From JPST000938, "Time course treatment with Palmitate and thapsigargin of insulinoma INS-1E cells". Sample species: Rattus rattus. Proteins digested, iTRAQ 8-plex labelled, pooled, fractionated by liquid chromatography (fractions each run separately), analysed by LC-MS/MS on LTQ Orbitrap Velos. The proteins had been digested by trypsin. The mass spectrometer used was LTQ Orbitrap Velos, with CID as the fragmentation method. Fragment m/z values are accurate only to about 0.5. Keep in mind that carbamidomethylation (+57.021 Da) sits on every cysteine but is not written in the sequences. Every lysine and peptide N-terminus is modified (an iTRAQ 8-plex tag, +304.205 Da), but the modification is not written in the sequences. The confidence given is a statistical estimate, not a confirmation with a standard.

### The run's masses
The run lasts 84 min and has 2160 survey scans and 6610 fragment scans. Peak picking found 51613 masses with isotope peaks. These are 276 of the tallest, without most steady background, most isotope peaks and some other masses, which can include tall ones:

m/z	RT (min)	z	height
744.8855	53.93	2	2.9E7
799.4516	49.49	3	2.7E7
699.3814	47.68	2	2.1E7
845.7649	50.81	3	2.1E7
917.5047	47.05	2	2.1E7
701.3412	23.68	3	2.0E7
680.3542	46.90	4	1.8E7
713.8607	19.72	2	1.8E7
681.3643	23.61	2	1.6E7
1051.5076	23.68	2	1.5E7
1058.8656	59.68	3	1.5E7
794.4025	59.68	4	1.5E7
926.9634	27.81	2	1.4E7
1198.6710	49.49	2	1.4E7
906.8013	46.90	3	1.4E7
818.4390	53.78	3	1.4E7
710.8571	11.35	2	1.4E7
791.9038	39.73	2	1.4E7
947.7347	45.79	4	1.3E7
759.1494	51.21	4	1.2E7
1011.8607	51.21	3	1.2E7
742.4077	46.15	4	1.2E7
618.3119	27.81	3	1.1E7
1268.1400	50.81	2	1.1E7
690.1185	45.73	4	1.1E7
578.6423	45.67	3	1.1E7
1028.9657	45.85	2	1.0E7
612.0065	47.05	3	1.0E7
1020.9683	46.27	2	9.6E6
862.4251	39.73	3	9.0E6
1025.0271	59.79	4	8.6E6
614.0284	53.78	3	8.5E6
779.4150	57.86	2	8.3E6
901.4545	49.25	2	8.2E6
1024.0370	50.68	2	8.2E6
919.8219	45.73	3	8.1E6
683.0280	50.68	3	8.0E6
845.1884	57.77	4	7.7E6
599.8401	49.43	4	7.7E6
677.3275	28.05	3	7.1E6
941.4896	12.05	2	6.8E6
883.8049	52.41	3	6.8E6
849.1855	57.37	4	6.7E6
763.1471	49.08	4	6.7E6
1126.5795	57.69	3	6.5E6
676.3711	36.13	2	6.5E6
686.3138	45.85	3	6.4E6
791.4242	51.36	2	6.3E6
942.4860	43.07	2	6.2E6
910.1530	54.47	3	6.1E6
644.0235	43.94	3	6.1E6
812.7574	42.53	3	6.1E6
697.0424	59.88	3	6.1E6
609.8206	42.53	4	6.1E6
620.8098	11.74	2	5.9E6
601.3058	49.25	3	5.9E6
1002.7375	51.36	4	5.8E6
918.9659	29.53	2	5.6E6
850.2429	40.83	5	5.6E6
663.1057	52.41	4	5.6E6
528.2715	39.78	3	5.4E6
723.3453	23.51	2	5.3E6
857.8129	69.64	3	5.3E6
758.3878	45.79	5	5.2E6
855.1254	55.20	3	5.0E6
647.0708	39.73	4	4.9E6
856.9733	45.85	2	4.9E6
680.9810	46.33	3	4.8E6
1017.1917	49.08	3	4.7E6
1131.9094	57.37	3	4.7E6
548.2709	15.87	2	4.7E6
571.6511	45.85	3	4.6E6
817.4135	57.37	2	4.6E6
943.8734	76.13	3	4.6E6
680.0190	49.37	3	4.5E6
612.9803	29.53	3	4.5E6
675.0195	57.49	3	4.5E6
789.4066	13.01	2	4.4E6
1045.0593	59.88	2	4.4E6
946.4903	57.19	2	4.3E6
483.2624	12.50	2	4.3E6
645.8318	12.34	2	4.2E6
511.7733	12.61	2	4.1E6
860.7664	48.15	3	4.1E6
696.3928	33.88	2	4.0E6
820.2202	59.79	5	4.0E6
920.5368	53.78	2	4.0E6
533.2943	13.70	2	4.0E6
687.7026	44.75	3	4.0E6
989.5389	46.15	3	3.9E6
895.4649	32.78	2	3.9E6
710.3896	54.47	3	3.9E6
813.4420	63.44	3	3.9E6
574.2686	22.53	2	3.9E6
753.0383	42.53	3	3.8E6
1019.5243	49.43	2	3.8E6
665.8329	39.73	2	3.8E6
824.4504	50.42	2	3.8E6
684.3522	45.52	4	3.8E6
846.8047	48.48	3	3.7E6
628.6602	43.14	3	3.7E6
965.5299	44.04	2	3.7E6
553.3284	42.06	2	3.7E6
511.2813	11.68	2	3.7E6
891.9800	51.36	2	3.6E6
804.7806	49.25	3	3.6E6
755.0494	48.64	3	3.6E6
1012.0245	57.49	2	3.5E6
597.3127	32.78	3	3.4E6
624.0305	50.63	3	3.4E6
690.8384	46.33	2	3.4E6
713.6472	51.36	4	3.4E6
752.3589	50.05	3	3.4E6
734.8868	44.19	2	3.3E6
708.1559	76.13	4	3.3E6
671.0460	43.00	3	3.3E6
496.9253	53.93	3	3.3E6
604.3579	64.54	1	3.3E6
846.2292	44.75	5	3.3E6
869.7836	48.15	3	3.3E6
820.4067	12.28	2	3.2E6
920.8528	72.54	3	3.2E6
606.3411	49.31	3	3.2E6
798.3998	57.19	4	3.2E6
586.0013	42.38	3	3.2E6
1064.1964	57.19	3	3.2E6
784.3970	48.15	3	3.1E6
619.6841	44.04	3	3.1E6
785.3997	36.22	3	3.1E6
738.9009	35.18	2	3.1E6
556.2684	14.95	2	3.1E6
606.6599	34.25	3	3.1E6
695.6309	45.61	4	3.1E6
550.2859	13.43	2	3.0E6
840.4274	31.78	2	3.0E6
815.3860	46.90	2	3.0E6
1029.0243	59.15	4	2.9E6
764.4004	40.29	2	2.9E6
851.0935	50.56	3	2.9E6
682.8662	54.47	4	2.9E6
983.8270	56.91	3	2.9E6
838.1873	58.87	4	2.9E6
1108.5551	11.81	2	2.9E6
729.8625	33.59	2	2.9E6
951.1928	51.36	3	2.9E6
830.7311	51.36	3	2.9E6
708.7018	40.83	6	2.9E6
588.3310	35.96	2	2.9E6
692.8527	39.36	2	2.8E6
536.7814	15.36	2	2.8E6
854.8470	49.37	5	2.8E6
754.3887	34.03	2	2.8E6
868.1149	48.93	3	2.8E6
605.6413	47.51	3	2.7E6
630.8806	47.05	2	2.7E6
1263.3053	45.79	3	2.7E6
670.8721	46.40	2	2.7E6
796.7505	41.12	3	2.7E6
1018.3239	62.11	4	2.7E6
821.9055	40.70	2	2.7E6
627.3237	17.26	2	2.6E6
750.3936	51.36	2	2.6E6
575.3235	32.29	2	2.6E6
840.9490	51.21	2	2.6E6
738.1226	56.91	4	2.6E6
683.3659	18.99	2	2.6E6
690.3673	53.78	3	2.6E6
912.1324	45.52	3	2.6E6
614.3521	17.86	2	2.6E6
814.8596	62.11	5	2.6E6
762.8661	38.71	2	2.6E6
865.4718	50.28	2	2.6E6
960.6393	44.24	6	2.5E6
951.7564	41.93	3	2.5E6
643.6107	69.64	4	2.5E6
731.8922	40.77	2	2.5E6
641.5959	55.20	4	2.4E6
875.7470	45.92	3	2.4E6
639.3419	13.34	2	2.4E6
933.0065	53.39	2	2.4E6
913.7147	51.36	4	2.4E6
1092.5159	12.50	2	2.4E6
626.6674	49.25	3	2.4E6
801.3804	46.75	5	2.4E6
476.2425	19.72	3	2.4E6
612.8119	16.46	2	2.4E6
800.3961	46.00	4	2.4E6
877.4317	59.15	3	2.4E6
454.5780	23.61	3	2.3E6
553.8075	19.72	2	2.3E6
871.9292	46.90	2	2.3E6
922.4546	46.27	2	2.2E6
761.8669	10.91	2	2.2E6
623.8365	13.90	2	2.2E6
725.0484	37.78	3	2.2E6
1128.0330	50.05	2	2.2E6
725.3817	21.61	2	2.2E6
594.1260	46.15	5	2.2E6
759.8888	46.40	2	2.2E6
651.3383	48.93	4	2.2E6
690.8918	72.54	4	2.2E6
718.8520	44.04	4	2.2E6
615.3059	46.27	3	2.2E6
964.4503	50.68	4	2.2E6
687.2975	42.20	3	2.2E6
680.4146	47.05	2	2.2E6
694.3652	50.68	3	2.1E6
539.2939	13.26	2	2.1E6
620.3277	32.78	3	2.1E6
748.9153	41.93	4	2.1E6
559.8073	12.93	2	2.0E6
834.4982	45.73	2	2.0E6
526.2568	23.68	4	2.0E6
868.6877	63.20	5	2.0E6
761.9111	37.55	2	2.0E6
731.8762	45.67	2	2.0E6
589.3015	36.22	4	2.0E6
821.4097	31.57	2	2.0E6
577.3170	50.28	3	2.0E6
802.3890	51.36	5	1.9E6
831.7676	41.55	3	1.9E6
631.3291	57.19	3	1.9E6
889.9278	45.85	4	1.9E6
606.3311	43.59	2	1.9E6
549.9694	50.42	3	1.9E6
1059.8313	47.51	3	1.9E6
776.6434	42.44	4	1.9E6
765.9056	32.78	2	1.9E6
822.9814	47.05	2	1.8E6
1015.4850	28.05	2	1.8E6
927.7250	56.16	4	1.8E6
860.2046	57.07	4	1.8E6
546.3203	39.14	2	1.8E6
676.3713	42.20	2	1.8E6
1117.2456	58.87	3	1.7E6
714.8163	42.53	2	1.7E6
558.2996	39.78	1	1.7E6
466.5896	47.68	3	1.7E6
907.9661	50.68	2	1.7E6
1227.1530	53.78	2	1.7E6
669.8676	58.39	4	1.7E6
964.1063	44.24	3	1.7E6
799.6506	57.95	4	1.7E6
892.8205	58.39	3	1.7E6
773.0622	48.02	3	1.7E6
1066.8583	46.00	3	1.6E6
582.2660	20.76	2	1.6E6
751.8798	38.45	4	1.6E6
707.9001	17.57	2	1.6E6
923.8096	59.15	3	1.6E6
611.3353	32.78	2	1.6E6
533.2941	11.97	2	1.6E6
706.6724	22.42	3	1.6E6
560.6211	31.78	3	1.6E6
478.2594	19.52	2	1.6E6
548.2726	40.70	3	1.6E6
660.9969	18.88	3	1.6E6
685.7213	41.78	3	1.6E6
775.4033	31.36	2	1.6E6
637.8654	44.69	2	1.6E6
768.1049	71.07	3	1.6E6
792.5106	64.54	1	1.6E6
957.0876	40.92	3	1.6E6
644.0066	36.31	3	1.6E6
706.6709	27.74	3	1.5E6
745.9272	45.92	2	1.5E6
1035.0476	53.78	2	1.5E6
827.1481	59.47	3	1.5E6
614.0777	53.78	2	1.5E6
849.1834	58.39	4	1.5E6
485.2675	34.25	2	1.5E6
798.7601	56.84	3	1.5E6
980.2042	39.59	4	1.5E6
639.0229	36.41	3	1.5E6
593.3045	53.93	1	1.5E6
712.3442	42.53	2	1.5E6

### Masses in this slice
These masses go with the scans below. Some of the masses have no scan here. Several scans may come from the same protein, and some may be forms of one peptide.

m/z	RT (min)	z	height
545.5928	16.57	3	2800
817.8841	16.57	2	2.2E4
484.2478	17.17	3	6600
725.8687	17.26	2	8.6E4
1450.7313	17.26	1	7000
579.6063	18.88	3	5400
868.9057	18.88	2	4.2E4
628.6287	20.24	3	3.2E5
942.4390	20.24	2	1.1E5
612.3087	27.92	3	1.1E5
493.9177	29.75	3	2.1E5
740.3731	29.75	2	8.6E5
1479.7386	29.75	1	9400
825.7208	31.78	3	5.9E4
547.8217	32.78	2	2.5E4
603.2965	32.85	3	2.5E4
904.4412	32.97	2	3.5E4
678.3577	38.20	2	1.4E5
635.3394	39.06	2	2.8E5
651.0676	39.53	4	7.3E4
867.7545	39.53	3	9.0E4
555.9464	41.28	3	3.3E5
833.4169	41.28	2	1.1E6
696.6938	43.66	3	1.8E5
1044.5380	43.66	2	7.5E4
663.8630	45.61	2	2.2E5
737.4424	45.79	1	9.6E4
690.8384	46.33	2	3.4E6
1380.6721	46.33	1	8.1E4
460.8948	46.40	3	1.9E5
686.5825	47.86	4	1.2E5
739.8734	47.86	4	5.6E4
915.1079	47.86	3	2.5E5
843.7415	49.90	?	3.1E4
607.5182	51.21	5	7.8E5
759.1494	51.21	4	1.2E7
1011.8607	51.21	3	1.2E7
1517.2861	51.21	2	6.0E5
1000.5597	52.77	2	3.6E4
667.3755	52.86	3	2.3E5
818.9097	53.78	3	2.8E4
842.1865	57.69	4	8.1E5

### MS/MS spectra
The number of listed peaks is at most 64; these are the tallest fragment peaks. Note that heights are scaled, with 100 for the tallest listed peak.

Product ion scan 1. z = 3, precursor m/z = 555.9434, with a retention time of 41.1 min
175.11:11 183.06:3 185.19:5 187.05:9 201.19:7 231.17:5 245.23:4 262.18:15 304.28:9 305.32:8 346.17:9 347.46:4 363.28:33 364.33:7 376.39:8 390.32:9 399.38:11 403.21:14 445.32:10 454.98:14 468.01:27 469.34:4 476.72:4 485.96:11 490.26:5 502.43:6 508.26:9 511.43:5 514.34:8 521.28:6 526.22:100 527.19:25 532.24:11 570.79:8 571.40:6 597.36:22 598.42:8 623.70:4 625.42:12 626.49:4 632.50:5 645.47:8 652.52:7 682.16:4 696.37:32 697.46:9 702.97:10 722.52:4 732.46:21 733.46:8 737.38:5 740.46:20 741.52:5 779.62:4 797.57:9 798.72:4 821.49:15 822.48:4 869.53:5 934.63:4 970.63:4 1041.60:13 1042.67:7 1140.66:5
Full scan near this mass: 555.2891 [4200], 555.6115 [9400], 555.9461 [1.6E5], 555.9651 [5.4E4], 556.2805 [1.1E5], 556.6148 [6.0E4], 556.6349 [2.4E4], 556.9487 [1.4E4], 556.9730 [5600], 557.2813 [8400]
Peak identities: y1 +R = 175.11, y2 +S = 262.18, y3 +T = 363.28, y4 +Y = 526.22, y5 +V = 625.42, y6 +D = 740.46, y7 +E = 869.53, y8 +T = 970.63, y8++ = 485.96, b2 +YE = 597.36, b3 +V = 696.37, b4 +T = 797.57, b4++ = 399.38, b6 +ED = 1041.60, b6++ = 521.28, b7 +V = 1140.66, b7++ = 570.79, b8++ +Y = 652.52, b9++ +T = 702.97, y2-NH3 = 245.23, y3-NH3 = 346.17, y4-H2O = 508.26, y5-H2O++ = 304.28, b5-H2O++ = 454.98, b10-H2O++ = 737.38, y3 iso1 = 364.33, y4 iso1 = 527.19, b2 iso1 = 598.42, y5 iso1 = 626.49, b3 iso1 = 697.46, y6 iso1 = 741.52, b4 iso1 = 798.72, b6 iso1 = 1042.67
Candidates: {"YEVTEDVYTSR": "90%"}

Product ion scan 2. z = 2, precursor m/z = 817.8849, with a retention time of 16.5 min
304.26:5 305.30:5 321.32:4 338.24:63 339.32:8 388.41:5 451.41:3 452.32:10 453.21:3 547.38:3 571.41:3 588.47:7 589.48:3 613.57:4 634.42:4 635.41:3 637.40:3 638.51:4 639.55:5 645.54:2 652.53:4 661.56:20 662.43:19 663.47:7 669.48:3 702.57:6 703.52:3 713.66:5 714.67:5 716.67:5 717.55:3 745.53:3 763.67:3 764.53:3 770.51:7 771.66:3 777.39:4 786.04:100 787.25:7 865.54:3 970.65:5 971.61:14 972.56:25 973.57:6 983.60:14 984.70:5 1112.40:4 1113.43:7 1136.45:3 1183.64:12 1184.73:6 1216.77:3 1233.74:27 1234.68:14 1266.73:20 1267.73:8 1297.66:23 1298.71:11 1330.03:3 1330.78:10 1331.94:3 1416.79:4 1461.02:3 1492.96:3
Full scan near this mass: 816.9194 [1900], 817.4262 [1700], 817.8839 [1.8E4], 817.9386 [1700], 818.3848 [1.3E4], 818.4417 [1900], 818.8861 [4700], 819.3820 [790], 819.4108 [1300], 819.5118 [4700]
Peak identities: y2 +YR = 338.24, y5 +SED = 669.48, y6 +T = 770.51, y9 +GGV = 983.60, y11 +AE = 1183.64, b1 +M(+15.99) = 452.32, b3 +AE = 652.53, b6 +GGV = 865.54, b10 = 1297.66, y2-NH3 = 321.32, b3-H2O = 634.42, y6 iso1 = 771.66, y9 iso1 = 984.70, y11 iso1 = 1184.73, b10 iso1 = 1298.71
Candidates: {"M(+15.99)AEGGVTSEDYR": "99%"}

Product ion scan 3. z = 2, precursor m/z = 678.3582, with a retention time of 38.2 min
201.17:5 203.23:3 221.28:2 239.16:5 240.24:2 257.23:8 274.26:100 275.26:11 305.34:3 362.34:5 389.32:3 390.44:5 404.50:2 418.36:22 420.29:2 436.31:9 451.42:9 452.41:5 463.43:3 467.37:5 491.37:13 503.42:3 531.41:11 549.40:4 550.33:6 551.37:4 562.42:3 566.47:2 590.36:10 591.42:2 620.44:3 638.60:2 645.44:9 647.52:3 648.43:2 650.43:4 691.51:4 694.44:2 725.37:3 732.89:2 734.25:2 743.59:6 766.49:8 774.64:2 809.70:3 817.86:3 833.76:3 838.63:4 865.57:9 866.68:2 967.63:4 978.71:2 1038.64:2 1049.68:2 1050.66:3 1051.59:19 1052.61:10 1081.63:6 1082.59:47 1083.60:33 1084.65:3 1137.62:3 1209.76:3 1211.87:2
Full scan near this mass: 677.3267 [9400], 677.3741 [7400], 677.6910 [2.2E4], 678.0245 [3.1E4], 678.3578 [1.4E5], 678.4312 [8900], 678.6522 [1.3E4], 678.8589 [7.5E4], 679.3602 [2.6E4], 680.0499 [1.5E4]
Peak identities: y2 +VR = 274.26, y3 +D = 389.32, y6 +TFE = 766.49, y7 +V = 865.57, b1 +G = 362.34, b2 +E = 491.37, b3 +V = 590.36, b4 +T = 691.51, b5 +F = 838.63, b6 +E = 967.63, b7 +D = 1082.59, y2-NH3 = 257.23, a2 = 463.43, a3 = 562.42, b3 iso1 = 591.42, y7 iso1 = 866.68, b7 iso1 = 1083.60
Candidates: {"GEVTFEDVR": "99%"}

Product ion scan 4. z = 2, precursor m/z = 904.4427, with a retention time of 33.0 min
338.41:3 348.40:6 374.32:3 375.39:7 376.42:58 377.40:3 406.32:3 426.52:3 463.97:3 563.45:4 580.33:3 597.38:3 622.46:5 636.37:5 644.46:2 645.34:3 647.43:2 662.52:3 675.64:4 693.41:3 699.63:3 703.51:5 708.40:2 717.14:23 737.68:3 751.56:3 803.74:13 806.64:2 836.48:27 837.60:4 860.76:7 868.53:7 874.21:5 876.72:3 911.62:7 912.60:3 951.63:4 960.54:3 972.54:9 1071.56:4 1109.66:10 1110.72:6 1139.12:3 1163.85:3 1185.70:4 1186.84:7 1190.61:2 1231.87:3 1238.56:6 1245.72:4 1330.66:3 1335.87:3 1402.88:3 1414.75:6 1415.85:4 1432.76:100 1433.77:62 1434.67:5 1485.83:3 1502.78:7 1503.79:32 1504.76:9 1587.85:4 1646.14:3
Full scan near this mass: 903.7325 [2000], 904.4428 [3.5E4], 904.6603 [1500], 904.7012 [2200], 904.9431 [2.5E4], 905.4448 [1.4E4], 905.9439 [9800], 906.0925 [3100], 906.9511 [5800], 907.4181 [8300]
Peak identities: y3 +ACR = 406.32, y5 +TE = 636.37, y7 +SL = 836.48, y8 +D = 951.63, y10 +SA = 1109.66, y11 +E = 1238.56, y13 +PP = 1432.76, y13++ = 717.14, b1 +A = 376.42, b7 = 972.54, b11 = 1402.88, y13-H2O = 1414.75, a1 = 348.40, a10 = 1245.72, b1 iso1 = 377.40, y7 iso1 = 837.60, y10 iso1 = 1110.72, y13-H2O iso1 = 1415.85, y13 iso1 = 1433.77
Candidates: {"APPESADSLTEACR": "99%"}

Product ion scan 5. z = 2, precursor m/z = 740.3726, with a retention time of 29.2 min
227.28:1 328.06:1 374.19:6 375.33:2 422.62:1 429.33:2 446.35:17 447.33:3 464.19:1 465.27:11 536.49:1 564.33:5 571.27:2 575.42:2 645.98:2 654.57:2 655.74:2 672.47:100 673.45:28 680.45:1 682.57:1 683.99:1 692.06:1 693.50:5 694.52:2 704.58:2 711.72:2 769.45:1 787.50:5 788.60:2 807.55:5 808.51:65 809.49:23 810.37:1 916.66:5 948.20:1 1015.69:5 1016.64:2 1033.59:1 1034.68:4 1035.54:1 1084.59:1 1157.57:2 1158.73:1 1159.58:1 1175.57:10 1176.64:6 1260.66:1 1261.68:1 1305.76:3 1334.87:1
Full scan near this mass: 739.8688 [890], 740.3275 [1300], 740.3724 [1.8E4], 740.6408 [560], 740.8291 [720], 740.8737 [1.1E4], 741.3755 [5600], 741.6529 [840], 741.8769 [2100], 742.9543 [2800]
Peak identities: y4 = 446.35, y6 +PE = 672.47, y7 +D = 787.50, y8 +E = 916.66, y9 +V = 1015.69, b1 +C = 465.27, b2 +V = 564.33, b3 +E = 693.50, b4 +D = 808.51, b6 +PE = 1034.68, b9 +TGL = 1305.76, y6-H2O = 654.57, b8-NH3 = 1175.57, y4 iso1 = 447.33, y6 iso1 = 673.45, b3 iso1 = 694.52, y7 iso1 = 788.60, b4 iso1 = 809.49, b6 iso1 = 1035.54, b8-NH3 iso1 = 1176.64
Candidates: {"CVEDPETGLR": "99%"}

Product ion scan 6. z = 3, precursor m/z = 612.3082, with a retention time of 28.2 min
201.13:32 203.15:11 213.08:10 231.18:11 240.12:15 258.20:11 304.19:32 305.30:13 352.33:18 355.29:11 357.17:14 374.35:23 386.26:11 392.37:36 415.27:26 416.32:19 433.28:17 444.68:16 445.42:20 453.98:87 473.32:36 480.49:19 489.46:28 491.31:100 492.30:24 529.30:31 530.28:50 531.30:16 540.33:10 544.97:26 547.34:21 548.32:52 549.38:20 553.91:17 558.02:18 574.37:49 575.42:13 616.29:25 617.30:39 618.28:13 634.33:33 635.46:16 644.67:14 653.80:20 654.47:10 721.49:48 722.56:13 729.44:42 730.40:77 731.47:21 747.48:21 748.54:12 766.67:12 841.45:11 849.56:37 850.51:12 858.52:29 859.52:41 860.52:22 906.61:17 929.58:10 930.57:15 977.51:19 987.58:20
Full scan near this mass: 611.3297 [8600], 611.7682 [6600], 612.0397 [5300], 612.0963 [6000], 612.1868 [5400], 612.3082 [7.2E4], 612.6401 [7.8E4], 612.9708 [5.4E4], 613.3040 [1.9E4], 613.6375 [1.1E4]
Peak identities: none made
Candidates: unknown

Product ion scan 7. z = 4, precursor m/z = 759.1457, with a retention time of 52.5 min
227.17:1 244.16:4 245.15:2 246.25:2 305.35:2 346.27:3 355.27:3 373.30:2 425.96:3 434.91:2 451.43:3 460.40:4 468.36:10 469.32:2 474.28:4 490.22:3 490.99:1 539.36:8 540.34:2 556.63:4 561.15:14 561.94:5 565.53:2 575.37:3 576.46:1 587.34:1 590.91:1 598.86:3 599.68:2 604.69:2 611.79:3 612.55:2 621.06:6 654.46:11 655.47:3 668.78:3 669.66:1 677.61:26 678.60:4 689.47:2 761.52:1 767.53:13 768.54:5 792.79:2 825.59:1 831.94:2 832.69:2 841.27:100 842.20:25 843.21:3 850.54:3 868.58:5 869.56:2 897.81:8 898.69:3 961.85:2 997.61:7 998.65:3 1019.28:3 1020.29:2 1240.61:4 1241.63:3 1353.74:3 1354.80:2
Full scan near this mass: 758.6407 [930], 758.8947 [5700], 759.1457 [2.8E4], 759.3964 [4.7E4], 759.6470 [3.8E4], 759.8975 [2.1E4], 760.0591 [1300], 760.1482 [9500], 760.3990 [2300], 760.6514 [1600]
Peak identities: y2 +AR = 246.25, y4 +TI = 460.40, y5 +D = 575.37, y11++ = 792.79, y12++ +P = 841.27, y13++ +L = 897.81, y14++ +Q = 961.85, y15++ +D = 1019.28, b1 +Y = 468.36, b2 +A = 539.36, b3 +D = 654.46, b4 +L = 767.53, b5 +T = 868.58, b6 +E = 997.61, b8 +DQ = 1240.61, b9 +L = 1353.74, b9++ = 677.61, b5-H2O = 850.54, y7++ or y12+++ = 561.15, b1 iso1 = 469.32, b2 iso1 = 540.34, y5 iso1 = 576.46, b3 iso1 = 655.47, b4 iso1 = 768.54, b5 iso1 = 869.56, b6 iso1 = 998.65, b8 iso1 = 1241.63, b9 iso1 = 1354.80
Candidates: {"YADLTEDQLPSCESLKDTIAR": "99%"}

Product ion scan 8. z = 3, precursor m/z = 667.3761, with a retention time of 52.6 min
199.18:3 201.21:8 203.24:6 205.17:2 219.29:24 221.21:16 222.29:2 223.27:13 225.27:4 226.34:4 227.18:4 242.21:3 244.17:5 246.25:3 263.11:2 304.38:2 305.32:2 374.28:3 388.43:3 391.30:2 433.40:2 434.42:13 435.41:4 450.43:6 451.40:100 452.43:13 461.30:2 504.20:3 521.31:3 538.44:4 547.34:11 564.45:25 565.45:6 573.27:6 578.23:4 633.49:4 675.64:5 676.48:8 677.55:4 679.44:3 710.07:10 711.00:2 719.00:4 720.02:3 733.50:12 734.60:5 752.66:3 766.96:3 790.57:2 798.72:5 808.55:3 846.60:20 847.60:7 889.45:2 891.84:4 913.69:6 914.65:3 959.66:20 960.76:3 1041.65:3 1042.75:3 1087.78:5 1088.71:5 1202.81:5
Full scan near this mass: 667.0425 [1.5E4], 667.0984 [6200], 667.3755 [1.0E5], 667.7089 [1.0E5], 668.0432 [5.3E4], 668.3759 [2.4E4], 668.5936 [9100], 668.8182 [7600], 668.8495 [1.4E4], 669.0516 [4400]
Peak identities: y1 +K = 451.40, y2 +I = 564.45, y5 +DM(+15.99)S = 913.69, y6 +Q = 1041.65, y6++ = 521.31, b2 +EL = 547.34, b3 +E = 676.48, b4 +G = 733.50, b5 +L = 846.60, b6 +L = 959.66, b7 +Q = 1087.78, b8 +D = 1202.81, y1-H2O = 433.40, y3-H2O = 633.49, b10-H2O++ = 710.07, b1 or y1-NH3 = 434.42, y1 iso1 = 452.43, y2 iso1 = 565.45, b3 iso1 = 677.55, b4 iso1 = 734.60, b5 iso1 = 847.60, y5 iso1 = 914.65, b6 iso1 = 960.76, y6 iso1 = 1042.75
Candidates: {"ELEGLLQDM(+15.99)SIK": "99%"}

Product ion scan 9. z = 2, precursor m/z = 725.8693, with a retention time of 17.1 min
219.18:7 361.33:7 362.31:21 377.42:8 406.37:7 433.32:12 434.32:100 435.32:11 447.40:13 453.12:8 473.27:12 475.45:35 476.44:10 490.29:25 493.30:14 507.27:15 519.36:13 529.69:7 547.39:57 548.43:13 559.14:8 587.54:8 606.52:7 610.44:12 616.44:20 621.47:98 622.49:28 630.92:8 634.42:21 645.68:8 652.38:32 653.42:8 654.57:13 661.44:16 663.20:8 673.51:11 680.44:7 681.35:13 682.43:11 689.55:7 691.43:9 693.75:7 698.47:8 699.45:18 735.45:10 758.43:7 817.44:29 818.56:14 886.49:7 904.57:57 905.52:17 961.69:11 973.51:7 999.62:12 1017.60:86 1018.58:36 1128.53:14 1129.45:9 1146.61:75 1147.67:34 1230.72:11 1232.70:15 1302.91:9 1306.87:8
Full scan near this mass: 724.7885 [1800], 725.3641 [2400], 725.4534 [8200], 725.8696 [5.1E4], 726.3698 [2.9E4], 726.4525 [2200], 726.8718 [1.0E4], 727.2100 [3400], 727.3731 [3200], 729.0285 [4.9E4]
Peak identities: y4 = 490.29, y7 +TPE = 817.44, y8 +S = 904.57, y9 +L = 1017.60, b1 +E = 434.32, b2 +L = 547.39, b3 +S = 634.42, b4 +T = 735.45, b6 +PE = 961.69, b9++ +RGE = 652.38, y4-NH3 = 473.27, y6-H2O = 698.47, y6-NH3 = 699.45, y8-H2O = 886.49, y9-H2O = 999.62, b3-H2O = 616.44, a1 = 406.37, a2 = 519.36, a3 = 606.52, b1 iso1 = 435.32, b2 iso1 = 548.43, y7 iso1 = 818.56, y8 iso1 = 905.52, y9 iso1 = 1018.58
Candidates: {"ELSTPERGEE": "99%"}

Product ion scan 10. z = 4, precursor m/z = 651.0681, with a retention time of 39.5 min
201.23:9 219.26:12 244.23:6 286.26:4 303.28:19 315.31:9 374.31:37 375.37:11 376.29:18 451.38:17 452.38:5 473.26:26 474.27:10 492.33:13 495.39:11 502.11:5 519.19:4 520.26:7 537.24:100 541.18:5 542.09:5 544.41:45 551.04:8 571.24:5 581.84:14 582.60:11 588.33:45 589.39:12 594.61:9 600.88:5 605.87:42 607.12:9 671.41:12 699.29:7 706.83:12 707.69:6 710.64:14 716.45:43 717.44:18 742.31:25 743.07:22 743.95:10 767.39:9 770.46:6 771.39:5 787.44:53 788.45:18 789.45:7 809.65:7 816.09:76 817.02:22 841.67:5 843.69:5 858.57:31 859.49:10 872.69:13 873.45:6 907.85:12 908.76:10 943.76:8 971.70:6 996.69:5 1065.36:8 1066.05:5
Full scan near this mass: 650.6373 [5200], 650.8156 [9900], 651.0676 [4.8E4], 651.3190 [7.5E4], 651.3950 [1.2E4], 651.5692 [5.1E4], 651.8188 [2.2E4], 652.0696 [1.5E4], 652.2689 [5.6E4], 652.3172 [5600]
Peak identities: y2 +QR = 303.28, y3 +A = 374.31, y4 +V = 473.26, y5 +D = 588.33, y6 +Q = 716.45, y7 +A = 787.44, y8 +A = 858.57, y9 +L = 971.70, b1 +A = 376.29, b9++ = 671.41, b10++ +A = 706.83, b11++ +A = 742.31, b12++ +M(+15.99) = 816.09, b13++ +L = 872.69, b14++ +A = 907.85, b15++ +A = 943.76, b17++ +QD = 1065.36, y5-NH3 = 571.24, y7-NH3 = 770.46, y3 iso1 = 375.37, y4 iso1 = 474.27, y5 iso1 = 589.39, y6 iso1 = 717.44, y7 iso1 = 788.45, y8 iso1 = 859.49
Candidates: {"ADRDESSP(+15.99)YAAM(+15.99)LAAQDVAQR": "55%"}

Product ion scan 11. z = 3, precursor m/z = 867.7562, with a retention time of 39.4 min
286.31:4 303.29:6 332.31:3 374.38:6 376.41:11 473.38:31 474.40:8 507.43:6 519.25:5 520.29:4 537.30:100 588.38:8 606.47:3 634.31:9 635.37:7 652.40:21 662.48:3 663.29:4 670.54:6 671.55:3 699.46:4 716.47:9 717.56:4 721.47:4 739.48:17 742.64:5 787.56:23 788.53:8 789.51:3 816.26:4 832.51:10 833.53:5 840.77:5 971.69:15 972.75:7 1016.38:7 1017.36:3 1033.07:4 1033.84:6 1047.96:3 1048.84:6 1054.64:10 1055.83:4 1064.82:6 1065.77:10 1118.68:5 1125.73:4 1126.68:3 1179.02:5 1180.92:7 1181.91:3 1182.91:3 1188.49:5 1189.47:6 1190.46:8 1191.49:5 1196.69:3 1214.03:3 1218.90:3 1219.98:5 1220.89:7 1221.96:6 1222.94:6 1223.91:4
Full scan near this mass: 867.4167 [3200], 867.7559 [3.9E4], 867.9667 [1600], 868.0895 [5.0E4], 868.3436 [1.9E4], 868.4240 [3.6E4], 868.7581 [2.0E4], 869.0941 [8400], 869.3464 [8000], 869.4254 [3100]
Peak identities: none made
Candidates: no reliable match

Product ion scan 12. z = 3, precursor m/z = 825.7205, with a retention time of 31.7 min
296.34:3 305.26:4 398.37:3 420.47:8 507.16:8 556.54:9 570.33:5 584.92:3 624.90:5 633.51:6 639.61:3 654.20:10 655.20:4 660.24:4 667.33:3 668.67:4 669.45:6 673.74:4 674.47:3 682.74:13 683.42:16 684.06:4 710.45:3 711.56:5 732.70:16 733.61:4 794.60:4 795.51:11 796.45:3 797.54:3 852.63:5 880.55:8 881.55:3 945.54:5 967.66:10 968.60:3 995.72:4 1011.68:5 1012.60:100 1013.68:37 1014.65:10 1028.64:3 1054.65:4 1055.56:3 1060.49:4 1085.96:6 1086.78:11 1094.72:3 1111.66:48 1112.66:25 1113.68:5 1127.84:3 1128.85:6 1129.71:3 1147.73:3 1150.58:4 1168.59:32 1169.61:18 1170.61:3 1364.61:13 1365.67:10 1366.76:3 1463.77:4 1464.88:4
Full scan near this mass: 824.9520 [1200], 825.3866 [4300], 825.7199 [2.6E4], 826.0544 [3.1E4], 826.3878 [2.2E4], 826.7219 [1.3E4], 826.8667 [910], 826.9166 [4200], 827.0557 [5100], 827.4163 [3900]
Peak identities: y5++ = 305.26, y13++ = 683.42, y14++ +V = 732.70, b1 +D = 420.47, b13++ = 797.54, b19++ = 1085.96, b20++ +E = 1150.58
Candidates: {"DNGCSATVGPSSRSANSSMER with an M+1 precursor": "50%"}

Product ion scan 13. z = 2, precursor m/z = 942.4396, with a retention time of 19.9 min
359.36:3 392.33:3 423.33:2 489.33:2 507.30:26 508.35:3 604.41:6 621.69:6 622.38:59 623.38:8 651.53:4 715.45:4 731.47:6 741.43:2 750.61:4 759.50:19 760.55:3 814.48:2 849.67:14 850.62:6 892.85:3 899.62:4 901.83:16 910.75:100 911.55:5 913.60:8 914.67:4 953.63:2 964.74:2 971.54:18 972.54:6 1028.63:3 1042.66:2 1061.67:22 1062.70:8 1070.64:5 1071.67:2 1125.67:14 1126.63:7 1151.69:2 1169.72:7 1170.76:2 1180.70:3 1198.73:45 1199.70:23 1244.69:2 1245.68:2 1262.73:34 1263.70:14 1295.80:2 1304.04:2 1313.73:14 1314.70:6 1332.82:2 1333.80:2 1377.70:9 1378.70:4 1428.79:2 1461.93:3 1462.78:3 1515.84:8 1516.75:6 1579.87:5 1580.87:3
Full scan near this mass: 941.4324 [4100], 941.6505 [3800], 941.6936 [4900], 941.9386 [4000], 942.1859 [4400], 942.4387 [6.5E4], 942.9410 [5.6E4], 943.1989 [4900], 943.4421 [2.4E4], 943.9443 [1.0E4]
Peak identities: y3 +TM(+15.99)R = 423.33, y5 +YE = 715.45, y6 +V = 814.48, y7 +V = 913.60, y8 +D = 1028.63, y9 +P = 1125.67, y10 +H = 1262.73, y11 +D = 1377.70, b1 +S = 392.33, b2 +D = 507.30, b3 +D = 622.38, b4 +H = 759.50, b6 +PD = 971.54, b7 +V = 1070.64, b8 +V = 1169.72, b9 +Y = 1332.82, b10 +E = 1461.93, y10-H2O = 1244.69, y10-NH3 = 1245.68, b2-H2O = 489.33, b3-H2O = 604.41, b4-H2O = 741.43, b6-H2O = 953.63, b8-H2O = 1151.69, a4 = 731.47, a7 = 1042.66, b2 iso1 = 508.35, b3 iso1 = 623.38, b4 iso1 = 760.55, y7 iso1 = 914.67, b6 iso1 = 972.54, b7 iso1 = 1071.67, y9 iso1 = 1126.63, b8 iso1 = 1170.76, y10 iso1 = 1263.70, b9 iso1 = 1333.80, y11 iso1 = 1378.70, b10 iso1 = 1462.78
Candidates: {"SDDHPDVVYETM(+15.99)R": "99%"}

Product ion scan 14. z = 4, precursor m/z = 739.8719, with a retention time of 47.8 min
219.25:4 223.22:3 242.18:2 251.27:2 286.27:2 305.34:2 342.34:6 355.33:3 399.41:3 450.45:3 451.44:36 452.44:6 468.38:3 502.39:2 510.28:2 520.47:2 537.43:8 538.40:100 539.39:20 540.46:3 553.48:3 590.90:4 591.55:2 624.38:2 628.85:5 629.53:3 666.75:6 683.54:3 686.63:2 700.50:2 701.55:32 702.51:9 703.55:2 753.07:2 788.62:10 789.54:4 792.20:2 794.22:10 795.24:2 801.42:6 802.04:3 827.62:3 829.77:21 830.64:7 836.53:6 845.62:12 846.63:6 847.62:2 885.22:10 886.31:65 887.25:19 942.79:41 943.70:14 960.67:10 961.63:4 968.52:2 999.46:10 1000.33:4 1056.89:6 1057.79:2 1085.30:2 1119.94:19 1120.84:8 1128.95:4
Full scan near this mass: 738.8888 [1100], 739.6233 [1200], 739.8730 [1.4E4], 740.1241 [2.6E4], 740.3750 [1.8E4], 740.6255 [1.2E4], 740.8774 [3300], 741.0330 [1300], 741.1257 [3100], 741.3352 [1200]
Peak identities: y1 +K = 451.44, y2 +S = 538.40, y3 +Y = 701.55, y4 +S = 788.62, y5 +G = 845.62, y6 +D = 960.67, y7++ +L = 537.43, b1 +Y = 468.38, b10++ = 794.22, b11++ +A = 829.77, b12++ +I = 886.31, b13++ +L = 942.79, b14++ +L = 999.46, b16++ +DG = 1085.30, y2-H2O = 520.47, y3-H2O = 683.54, y5-H2O = 827.62, b17-H2O++ = 1119.94, y1 iso1 = 452.44, y2 iso1 = 539.39, y3 iso1 = 702.51, y4 iso1 = 789.54, y5 iso1 = 846.63, y6 iso1 = 961.63
Candidates: {"YEEAERDCTQAILLDGSYSK": "99%"}

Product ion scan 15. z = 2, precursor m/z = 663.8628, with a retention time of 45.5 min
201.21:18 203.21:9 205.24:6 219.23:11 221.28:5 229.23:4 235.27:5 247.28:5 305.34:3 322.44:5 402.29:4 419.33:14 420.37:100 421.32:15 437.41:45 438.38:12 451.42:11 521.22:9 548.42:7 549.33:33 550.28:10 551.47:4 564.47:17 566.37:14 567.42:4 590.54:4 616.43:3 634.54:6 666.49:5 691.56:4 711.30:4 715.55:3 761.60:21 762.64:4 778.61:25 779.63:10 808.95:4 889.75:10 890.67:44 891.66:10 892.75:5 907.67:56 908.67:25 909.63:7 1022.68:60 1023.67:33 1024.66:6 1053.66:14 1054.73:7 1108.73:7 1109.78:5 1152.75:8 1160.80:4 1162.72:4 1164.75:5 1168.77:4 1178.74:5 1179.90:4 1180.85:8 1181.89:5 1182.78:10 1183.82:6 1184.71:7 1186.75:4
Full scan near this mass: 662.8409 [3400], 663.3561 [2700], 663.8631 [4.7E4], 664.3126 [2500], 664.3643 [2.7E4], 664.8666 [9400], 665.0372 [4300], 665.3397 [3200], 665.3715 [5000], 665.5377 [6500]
Peak identities: y3 +YVR = 437.41, y4 +E = 566.37, y6 +LV = 778.61, y7 +E = 907.67, b1 +D = 420.37, b2 +E = 549.33, b4 +LV = 761.60, b5 +E = 890.67, b6 +Y = 1053.66, b7 +V = 1152.75, y3-H2O = 419.33, y4-H2O = 548.42, a3 = 634.54, b1 iso1 = 421.32, y3 iso1 = 438.38, b2 iso1 = 550.28, y4 iso1 = 567.42, b4 iso1 = 762.64, y6 iso1 = 779.63, b5 iso1 = 891.66, y7 iso1 = 908.67, b6 iso1 = 1054.73
Candidates: {"DELVEYVR": "99%"}

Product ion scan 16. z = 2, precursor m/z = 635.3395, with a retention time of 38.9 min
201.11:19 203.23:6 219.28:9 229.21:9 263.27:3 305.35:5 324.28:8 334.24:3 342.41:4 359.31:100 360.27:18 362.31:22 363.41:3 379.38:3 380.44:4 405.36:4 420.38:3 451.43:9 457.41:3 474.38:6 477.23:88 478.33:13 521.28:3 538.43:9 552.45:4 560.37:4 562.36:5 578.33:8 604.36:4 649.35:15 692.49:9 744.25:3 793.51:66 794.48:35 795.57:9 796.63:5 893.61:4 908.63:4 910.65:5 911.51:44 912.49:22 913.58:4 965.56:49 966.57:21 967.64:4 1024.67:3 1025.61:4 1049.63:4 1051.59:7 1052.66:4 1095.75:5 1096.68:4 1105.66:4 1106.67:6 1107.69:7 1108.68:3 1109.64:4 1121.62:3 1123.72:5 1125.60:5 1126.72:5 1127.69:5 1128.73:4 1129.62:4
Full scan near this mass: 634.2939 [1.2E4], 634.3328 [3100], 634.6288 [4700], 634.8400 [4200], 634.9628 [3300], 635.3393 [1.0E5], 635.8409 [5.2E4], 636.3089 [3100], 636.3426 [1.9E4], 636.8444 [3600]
Peak identities: y3 +LAR = 359.31, y4 +D = 474.38, y6 +AF = 692.49, y7 +T = 793.51, y8 +D = 908.63, b1 +G = 362.31, b2 +D = 477.23, b3 +T = 578.33, b4 +A = 649.35, b6 +FD = 911.51, b7 +L = 1024.67, b8 +A = 1095.75, y2-NH3 = 229.21, y5-NH3 = 604.36, b3-H2O = 560.37, a1 = 334.24, y3 iso1 = 360.27, b1 iso1 = 363.41, b2 iso1 = 478.33, y7 iso1 = 794.48, b6 iso1 = 912.49, b8 iso1 = 1096.68
Candidates: {"GDTAFDLAR": "99%"}

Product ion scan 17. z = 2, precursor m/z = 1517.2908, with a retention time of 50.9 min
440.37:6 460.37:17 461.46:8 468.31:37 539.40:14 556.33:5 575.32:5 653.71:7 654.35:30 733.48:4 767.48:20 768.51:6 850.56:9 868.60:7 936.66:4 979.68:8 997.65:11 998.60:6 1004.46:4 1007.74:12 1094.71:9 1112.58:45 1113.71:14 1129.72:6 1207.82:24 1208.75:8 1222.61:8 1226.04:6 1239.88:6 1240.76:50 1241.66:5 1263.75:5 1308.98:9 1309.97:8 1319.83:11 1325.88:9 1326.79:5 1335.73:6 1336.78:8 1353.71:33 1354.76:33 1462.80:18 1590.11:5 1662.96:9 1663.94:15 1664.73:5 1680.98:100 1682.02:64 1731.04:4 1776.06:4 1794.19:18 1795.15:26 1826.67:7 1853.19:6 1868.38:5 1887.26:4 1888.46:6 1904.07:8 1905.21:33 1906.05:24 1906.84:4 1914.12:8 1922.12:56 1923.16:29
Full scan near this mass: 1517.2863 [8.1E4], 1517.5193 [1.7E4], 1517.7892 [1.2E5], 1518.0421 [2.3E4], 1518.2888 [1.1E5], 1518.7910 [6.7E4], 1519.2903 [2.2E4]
Same neutral mass as scan 7, in a different charge state, but 2 min earlier. Recurring here: scan 7's b3, b4, b5, b6, b8, b9, y4 and y5.
Peak identities: y4 = 460.37, y5 +D = 575.32, y6 +K = 1007.74, y8 +SL = 1207.82, y12 = 1680.98, y13 +L = 1794.19, y14 +Q = 1922.12, b1 +Y = 468.31, b2 +A = 539.40, b3 +D = 654.35, b4 +L = 767.48, b5 +T = 868.60, b6 +E = 997.65, b7 +D = 1112.58, b8 +Q = 1240.76, b9 +L = 1353.71, b14 = 1914.12, y9-NH3 = 1319.83, y12-H2O = 1662.96, y12-NH3 = 1663.94, y13-H2O = 1776.06, y14-H2O = 1904.07, b5-H2O = 850.56, b6-H2O = 979.68, b7-H2O = 1094.71, b8-H2O = 1222.61, b9-H2O = 1335.73, a1 = 440.37, a9 = 1325.88, b4 iso1 = 768.51, b6 iso1 = 998.60, b7 iso1 = 1113.71, y8 iso1 = 1208.75, b8 iso1 = 1241.66, b9 iso1 = 1354.76, y12 iso1 = 1682.02, y14 iso1 = 1923.16
Candidates: {"YADLTEDQLPSCESLKDTIAR": "99%"}

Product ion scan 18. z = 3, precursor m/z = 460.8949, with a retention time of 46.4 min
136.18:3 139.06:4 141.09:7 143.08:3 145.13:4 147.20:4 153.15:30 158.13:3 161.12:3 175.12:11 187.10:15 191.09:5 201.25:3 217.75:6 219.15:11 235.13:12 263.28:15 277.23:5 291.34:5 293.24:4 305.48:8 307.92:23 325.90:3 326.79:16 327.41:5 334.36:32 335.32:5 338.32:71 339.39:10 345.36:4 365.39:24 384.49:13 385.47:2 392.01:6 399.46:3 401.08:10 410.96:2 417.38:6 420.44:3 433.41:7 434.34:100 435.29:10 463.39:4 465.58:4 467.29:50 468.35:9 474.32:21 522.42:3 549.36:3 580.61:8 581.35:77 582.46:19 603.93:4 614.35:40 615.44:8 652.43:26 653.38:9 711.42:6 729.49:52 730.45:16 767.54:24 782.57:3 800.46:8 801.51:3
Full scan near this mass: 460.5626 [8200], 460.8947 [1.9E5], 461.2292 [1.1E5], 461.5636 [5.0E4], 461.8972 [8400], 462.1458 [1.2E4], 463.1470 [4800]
Peak identities: y1 +R = 175.12, y2 +Y = 338.32, y3 +E = 467.29, y4 +F = 614.35, y4++ = 307.92, y5 +D = 729.49, y5++ = 365.39, y6 +A = 800.46, y6++ = 401.08, y7++ +F = 474.32, b1 +E = 434.34, b2 +F = 581.35, b3 +A = 652.43, b3++ = 326.79, b4 +D = 767.54, b4++ = 384.49, b6++ +FE = 522.42, b7++ +Y = 603.93, y1-NH3 = 158.13, immonium Y = 136.18, b1 iso1 = 435.29, y3 iso1 = 468.35, b2 iso1 = 582.46, y4 iso1 = 615.44, b3 iso1 = 653.38, y5 iso1 = 730.45, y6 iso1 = 801.51
Candidates: {"EFADFEYR": "99%"}

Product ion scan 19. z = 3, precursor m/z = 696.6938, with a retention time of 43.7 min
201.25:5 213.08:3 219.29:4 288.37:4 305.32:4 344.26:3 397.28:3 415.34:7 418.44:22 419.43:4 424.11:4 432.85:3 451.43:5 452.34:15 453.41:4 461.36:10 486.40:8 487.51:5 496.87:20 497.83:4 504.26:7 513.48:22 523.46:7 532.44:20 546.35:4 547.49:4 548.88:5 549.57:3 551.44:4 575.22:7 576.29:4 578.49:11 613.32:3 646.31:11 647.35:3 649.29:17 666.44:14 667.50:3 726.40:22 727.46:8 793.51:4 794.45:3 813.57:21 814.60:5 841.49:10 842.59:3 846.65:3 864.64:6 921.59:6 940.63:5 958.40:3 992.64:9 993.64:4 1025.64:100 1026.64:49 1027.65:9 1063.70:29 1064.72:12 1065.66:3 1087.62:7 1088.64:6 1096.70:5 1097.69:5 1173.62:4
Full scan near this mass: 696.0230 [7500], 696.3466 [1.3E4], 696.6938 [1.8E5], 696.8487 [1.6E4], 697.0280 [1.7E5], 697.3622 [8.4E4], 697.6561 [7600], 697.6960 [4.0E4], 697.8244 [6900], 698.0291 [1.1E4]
Peak identities: y2 +IR = 288.37, y4 +EE = 546.35, y7 +PAV = 813.57, y9 +PD = 1025.64, y9++ = 513.48, y10 +A = 1096.70, y10++ = 548.88, b1 +L = 418.44, b2 +C = 578.49, b5 +ASG = 793.51, b6 +A = 864.64, b7 +G = 921.59, b7++ = 461.36, b8 +A = 992.64, b8++ = 496.87, b9 +A = 1063.70, b9++ = 532.44, b6-H2O = 846.65, b1 iso1 = 419.43, y7 iso1 = 814.60, b8 iso1 = 993.64, y9 iso1 = 1026.64, b9 iso1 = 1064.72
Candidates: {"LCASGAGAAPDPAVEEIR": "99%"}

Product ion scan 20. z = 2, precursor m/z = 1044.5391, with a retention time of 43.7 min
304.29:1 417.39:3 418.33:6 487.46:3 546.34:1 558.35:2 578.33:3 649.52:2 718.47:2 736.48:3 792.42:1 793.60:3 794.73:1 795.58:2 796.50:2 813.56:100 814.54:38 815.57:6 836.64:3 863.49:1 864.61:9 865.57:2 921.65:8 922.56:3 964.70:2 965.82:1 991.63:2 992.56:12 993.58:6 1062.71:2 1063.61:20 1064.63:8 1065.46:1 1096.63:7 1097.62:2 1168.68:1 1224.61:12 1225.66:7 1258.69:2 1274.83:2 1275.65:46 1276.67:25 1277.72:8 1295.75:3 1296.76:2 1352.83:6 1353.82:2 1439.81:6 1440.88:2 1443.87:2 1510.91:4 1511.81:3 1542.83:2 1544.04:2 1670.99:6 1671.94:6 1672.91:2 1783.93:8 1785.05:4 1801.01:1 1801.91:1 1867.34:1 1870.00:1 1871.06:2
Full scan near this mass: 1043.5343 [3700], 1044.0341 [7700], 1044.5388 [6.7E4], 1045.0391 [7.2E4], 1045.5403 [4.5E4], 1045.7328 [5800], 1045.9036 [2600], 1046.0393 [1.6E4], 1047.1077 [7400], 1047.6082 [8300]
The same neutral mass as scan 19, in a different charge state and at about the same time. The peaks in common include scan 19's b2, b5, b6, b7, b8, b9, y7 and y10.
Peak identities: y3 +EIR = 417.39, y7 = 813.56, y10 +APD = 1096.63, y12 +GA = 1224.61, y13 +A = 1295.75, y14 +G = 1352.83, y15 +S = 1439.81, y16 +A = 1510.91, y17 +C = 1670.99, b1 +L = 418.33, b2 +C = 578.33, b3 +A = 649.52, b4 +S = 736.48, b5 +G = 793.60, b6 +A = 864.61, b7 +G = 921.65, b8 +A = 992.56, b9 +A = 1063.61, b11 +PD = 1275.65, b13 +PA = 1443.87, b14 +V = 1542.83, b16 +EE = 1801.01, y7-NH3 = 796.50, b16-NH3 = 1783.93, a6 = 836.64, a8 = 964.70, b5 iso1 = 794.73, y7 iso1 = 814.54, b6 iso1 = 865.57, b7 iso1 = 922.56, b8 iso1 = 993.58, b9 iso1 = 1064.63, y10 iso1 = 1097.62, y12 iso1 = 1225.66, b11 iso1 = 1276.67, y13 iso1 = 1296.76, y14 iso1 = 1353.82, y15 iso1 = 1440.88, y16 iso1 = 1511.81, b16-NH3 iso1 = 1785.05, b16 iso1 = 1801.91
Candidates: {"LCASGAGAAPDPAVEEIR": "99%"}

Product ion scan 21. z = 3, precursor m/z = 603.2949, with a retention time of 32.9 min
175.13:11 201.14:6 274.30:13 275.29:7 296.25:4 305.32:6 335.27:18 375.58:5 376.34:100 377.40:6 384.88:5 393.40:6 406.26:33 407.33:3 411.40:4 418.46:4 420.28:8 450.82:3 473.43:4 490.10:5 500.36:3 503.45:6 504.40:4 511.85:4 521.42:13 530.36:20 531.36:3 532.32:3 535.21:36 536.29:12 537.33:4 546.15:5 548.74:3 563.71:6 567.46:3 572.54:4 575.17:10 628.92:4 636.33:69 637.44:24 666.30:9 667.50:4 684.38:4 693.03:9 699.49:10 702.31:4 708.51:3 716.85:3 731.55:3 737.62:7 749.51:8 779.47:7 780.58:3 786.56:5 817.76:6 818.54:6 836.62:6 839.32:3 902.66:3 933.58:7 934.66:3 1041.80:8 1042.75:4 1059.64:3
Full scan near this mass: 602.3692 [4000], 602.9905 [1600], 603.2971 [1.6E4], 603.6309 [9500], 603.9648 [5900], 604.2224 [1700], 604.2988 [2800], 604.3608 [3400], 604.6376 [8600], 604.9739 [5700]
Same neutral mass as scan 4, at another charge and at about the same time. The peaks in common include that scan's b1, y3, y5, y7 and y13++.
Peak identities: y1 +R = 175.13, y2 +C = 335.27, y3 +A = 406.26, y4 +E = 535.21, y5 +T = 636.33, y6 +L = 749.51, y7 +S = 836.62, y9++ +AD = 511.85, y13++ = 716.85, b1 +A = 376.34, b2 +P = 473.43, b4 +PE = 699.49, b5 +S = 786.56, b8 +ADS = 1059.64, b8++ = 530.36, b8-H2O++ = 521.42, b11-H2O++ = 693.03, b1 iso1 = 377.40, y3 iso1 = 407.33, y4 iso1 = 536.29
Candidates: {"APPESADSLTEACR": "99%"}

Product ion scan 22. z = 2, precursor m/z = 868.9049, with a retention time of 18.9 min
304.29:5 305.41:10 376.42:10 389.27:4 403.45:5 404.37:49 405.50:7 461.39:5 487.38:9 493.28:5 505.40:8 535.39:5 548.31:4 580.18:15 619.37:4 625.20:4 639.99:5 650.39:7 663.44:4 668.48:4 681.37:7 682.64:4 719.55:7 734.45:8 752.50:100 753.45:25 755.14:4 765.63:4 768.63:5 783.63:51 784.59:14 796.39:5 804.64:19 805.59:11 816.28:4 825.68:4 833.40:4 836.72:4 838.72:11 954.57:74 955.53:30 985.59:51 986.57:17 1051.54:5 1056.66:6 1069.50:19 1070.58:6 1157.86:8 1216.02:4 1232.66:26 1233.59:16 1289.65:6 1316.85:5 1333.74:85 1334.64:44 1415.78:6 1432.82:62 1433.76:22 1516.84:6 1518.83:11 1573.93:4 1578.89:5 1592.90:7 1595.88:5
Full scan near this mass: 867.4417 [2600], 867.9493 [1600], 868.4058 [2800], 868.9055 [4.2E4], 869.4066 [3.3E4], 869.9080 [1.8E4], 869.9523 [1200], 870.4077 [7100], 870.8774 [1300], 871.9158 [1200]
Peak identities: y4 = 493.28, y6 +TS = 681.37, y7 +A = 752.50, y9 +SD = 954.57, y10 +D = 1069.50, y10++ = 535.39, y11 +Y = 1232.66, y12 +T = 1333.74, b1 +V = 404.37, b2 +T = 505.40, b3 +Y = 668.48, b4 +D = 783.63, b6 +SD = 985.59, b7 +A = 1056.66, y3-NH3 = 389.27, y6-H2O = 663.44, y7-H2O = 734.45, y10-H2O = 1051.54, b2-H2O = 487.38, b3-H2O = 650.39, b4-H2O = 765.63, a1 = 376.42, b1 iso1 = 405.50, y7 iso1 = 753.45, b4 iso1 = 784.59, y9 iso1 = 955.53, b6 iso1 = 986.57, y10 iso1 = 1070.58, y11 iso1 = 1233.59, y12 iso1 = 1334.64
Candidates: {"VTYDSDATSSACR": "99%"}

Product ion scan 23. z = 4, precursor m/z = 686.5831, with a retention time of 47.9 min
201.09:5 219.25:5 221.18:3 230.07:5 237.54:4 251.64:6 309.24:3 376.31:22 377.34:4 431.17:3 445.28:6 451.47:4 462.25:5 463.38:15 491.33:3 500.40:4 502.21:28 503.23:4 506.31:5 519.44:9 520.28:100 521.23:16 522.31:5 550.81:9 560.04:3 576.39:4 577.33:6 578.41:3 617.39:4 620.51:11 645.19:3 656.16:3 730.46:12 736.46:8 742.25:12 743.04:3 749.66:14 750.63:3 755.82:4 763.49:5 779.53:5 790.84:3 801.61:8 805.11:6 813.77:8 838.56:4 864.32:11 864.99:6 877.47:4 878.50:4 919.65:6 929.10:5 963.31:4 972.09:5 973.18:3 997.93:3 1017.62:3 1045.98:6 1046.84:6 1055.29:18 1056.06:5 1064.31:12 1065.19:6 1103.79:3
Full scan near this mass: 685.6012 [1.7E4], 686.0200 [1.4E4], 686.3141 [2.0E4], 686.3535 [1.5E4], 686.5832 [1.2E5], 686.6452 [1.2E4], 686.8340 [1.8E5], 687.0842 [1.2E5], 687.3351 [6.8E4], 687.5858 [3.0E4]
Peak identities: y6 = 763.49, y7 +D = 878.50, y10++ +FVD = 620.51, y12++ +EE = 749.66, y13++ +Q = 813.77, y14++ +T = 864.32, y16++ +SE = 972.09, y18++ +PS = 1064.31, y19+++ +P = 742.25, b1 +A = 376.31, b2 +S = 463.38, b3 +G = 520.28, b4 +P = 617.39, b6 +PS = 801.61, b8 +SE = 1017.62, y19-H2O+++ or y19-NH3+++ = 736.46, b1 iso1 = 377.34, b3 iso1 = 521.23
Candidates: {"ASGPPSSETQEEFVDDFRVGER": "99%"}

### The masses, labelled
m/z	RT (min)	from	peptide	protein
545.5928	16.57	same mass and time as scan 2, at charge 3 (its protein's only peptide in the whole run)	M(+15.99)AEGGVTSEDYR	Atxn3 (rests on one peptide)
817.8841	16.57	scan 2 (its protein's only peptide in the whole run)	M(+15.99)AEGGVTSEDYR	Atxn3 (rests on one peptide)
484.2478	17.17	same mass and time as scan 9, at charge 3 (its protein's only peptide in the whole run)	ELSTPERGEE	Tex264 (rests on one peptide)
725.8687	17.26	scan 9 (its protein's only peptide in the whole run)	ELSTPERGEE	Tex264 (rests on one peptide)
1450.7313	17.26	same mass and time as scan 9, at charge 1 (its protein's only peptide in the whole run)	ELSTPERGEE	Tex264 (rests on one peptide)
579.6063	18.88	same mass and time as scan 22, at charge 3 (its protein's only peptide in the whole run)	VTYDSDATSSACR	Leprot (rests on one peptide)
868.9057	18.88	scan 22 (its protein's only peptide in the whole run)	VTYDSDATSSACR	Leprot (rests on one peptide)
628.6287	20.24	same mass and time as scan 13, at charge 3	SDDHPDVVYETM(+15.99)R	Appl1
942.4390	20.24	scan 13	SDDHPDVVYETM(+15.99)R	Appl1
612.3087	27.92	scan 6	unassigned	-
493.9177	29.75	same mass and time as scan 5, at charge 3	CVEDPETGLR	Plec
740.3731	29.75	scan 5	CVEDPETGLR	Plec
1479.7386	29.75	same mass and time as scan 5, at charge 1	CVEDPETGLR	Plec
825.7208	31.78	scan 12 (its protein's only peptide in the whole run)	DNGCSATVGPSSRSANSSMER with an M+1 precursor (only a guess)	Btbd8, if the peptide is right (rests on one peptide)
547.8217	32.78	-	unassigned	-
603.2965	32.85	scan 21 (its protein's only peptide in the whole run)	APPESADSLTEACR	Hip1 (rests on one peptide)
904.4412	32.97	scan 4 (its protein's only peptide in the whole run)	APPESADSLTEACR	Hip1 (rests on one peptide)
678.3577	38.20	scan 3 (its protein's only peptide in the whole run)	GEVTFEDVR	Slc25a13 (rests on one peptide)
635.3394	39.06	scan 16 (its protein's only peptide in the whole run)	GDTAFDLAR	Cdkn2c (rests on one peptide)
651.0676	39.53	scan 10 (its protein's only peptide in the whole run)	ADRDESSP(+15.99)YAAM(+15.99)LAAQDVAQR (uncertain)	Rps14, if the peptide is right (rests on one peptide)
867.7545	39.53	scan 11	unassigned	-
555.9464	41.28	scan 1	YEVTEDVYTSR	Appl1
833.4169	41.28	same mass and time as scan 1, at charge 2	YEVTEDVYTSR	Appl1
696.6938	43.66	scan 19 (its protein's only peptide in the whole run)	LCASGAGAAPDPAVEEIR	Nubp1 (rests on one peptide)
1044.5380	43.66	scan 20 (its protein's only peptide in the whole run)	LCASGAGAAPDPAVEEIR	Nubp1 (rests on one peptide)
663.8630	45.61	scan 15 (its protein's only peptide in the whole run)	DELVEYVR	Ccdc91 (rests on one peptide)
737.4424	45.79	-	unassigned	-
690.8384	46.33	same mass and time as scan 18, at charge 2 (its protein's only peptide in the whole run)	EFADFEYR	Lsm14a (rests on one peptide)
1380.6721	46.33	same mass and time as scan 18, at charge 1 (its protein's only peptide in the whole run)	EFADFEYR	Lsm14a (rests on one peptide)
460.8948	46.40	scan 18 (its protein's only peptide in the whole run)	EFADFEYR	Lsm14a (rests on one peptide)
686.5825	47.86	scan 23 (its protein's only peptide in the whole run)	ASGPPSSETQEEFVDDFRVGER	Clip1 (rests on one peptide)
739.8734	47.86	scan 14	YEEAERDCTQAILLDGSYSK	Rpap3
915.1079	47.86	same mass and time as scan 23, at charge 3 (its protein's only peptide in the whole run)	ASGPPSSETQEEFVDDFRVGER	Clip1 (rests on one peptide)
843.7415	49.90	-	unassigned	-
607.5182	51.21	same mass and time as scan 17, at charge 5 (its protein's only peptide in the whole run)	YADLTEDQLPSCESLKDTIAR	Pgam1 (rests on one peptide)
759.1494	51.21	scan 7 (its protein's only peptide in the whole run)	YADLTEDQLPSCESLKDTIAR	Pgam1 (rests on one peptide)
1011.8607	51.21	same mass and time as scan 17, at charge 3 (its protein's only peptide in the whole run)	YADLTEDQLPSCESLKDTIAR	Pgam1 (rests on one peptide)
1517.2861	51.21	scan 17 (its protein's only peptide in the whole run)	YADLTEDQLPSCESLKDTIAR	Pgam1 (rests on one peptide)
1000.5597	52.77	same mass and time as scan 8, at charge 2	ELEGLLQDM(+15.99)SIK	Mia3
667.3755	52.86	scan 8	ELEGLLQDM(+15.99)SIK	Mia3
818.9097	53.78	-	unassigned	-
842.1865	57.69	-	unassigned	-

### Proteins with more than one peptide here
- Scans 1 and 13: 2 peptides of Adaptor protein, phosphotyrosine interacting with PH domain and leucine zipper 1 (Appl1, A0ABK0M7T7, Rattus norvegicus). These scans cover residues 161-171 and 526-538 of its 720 residues.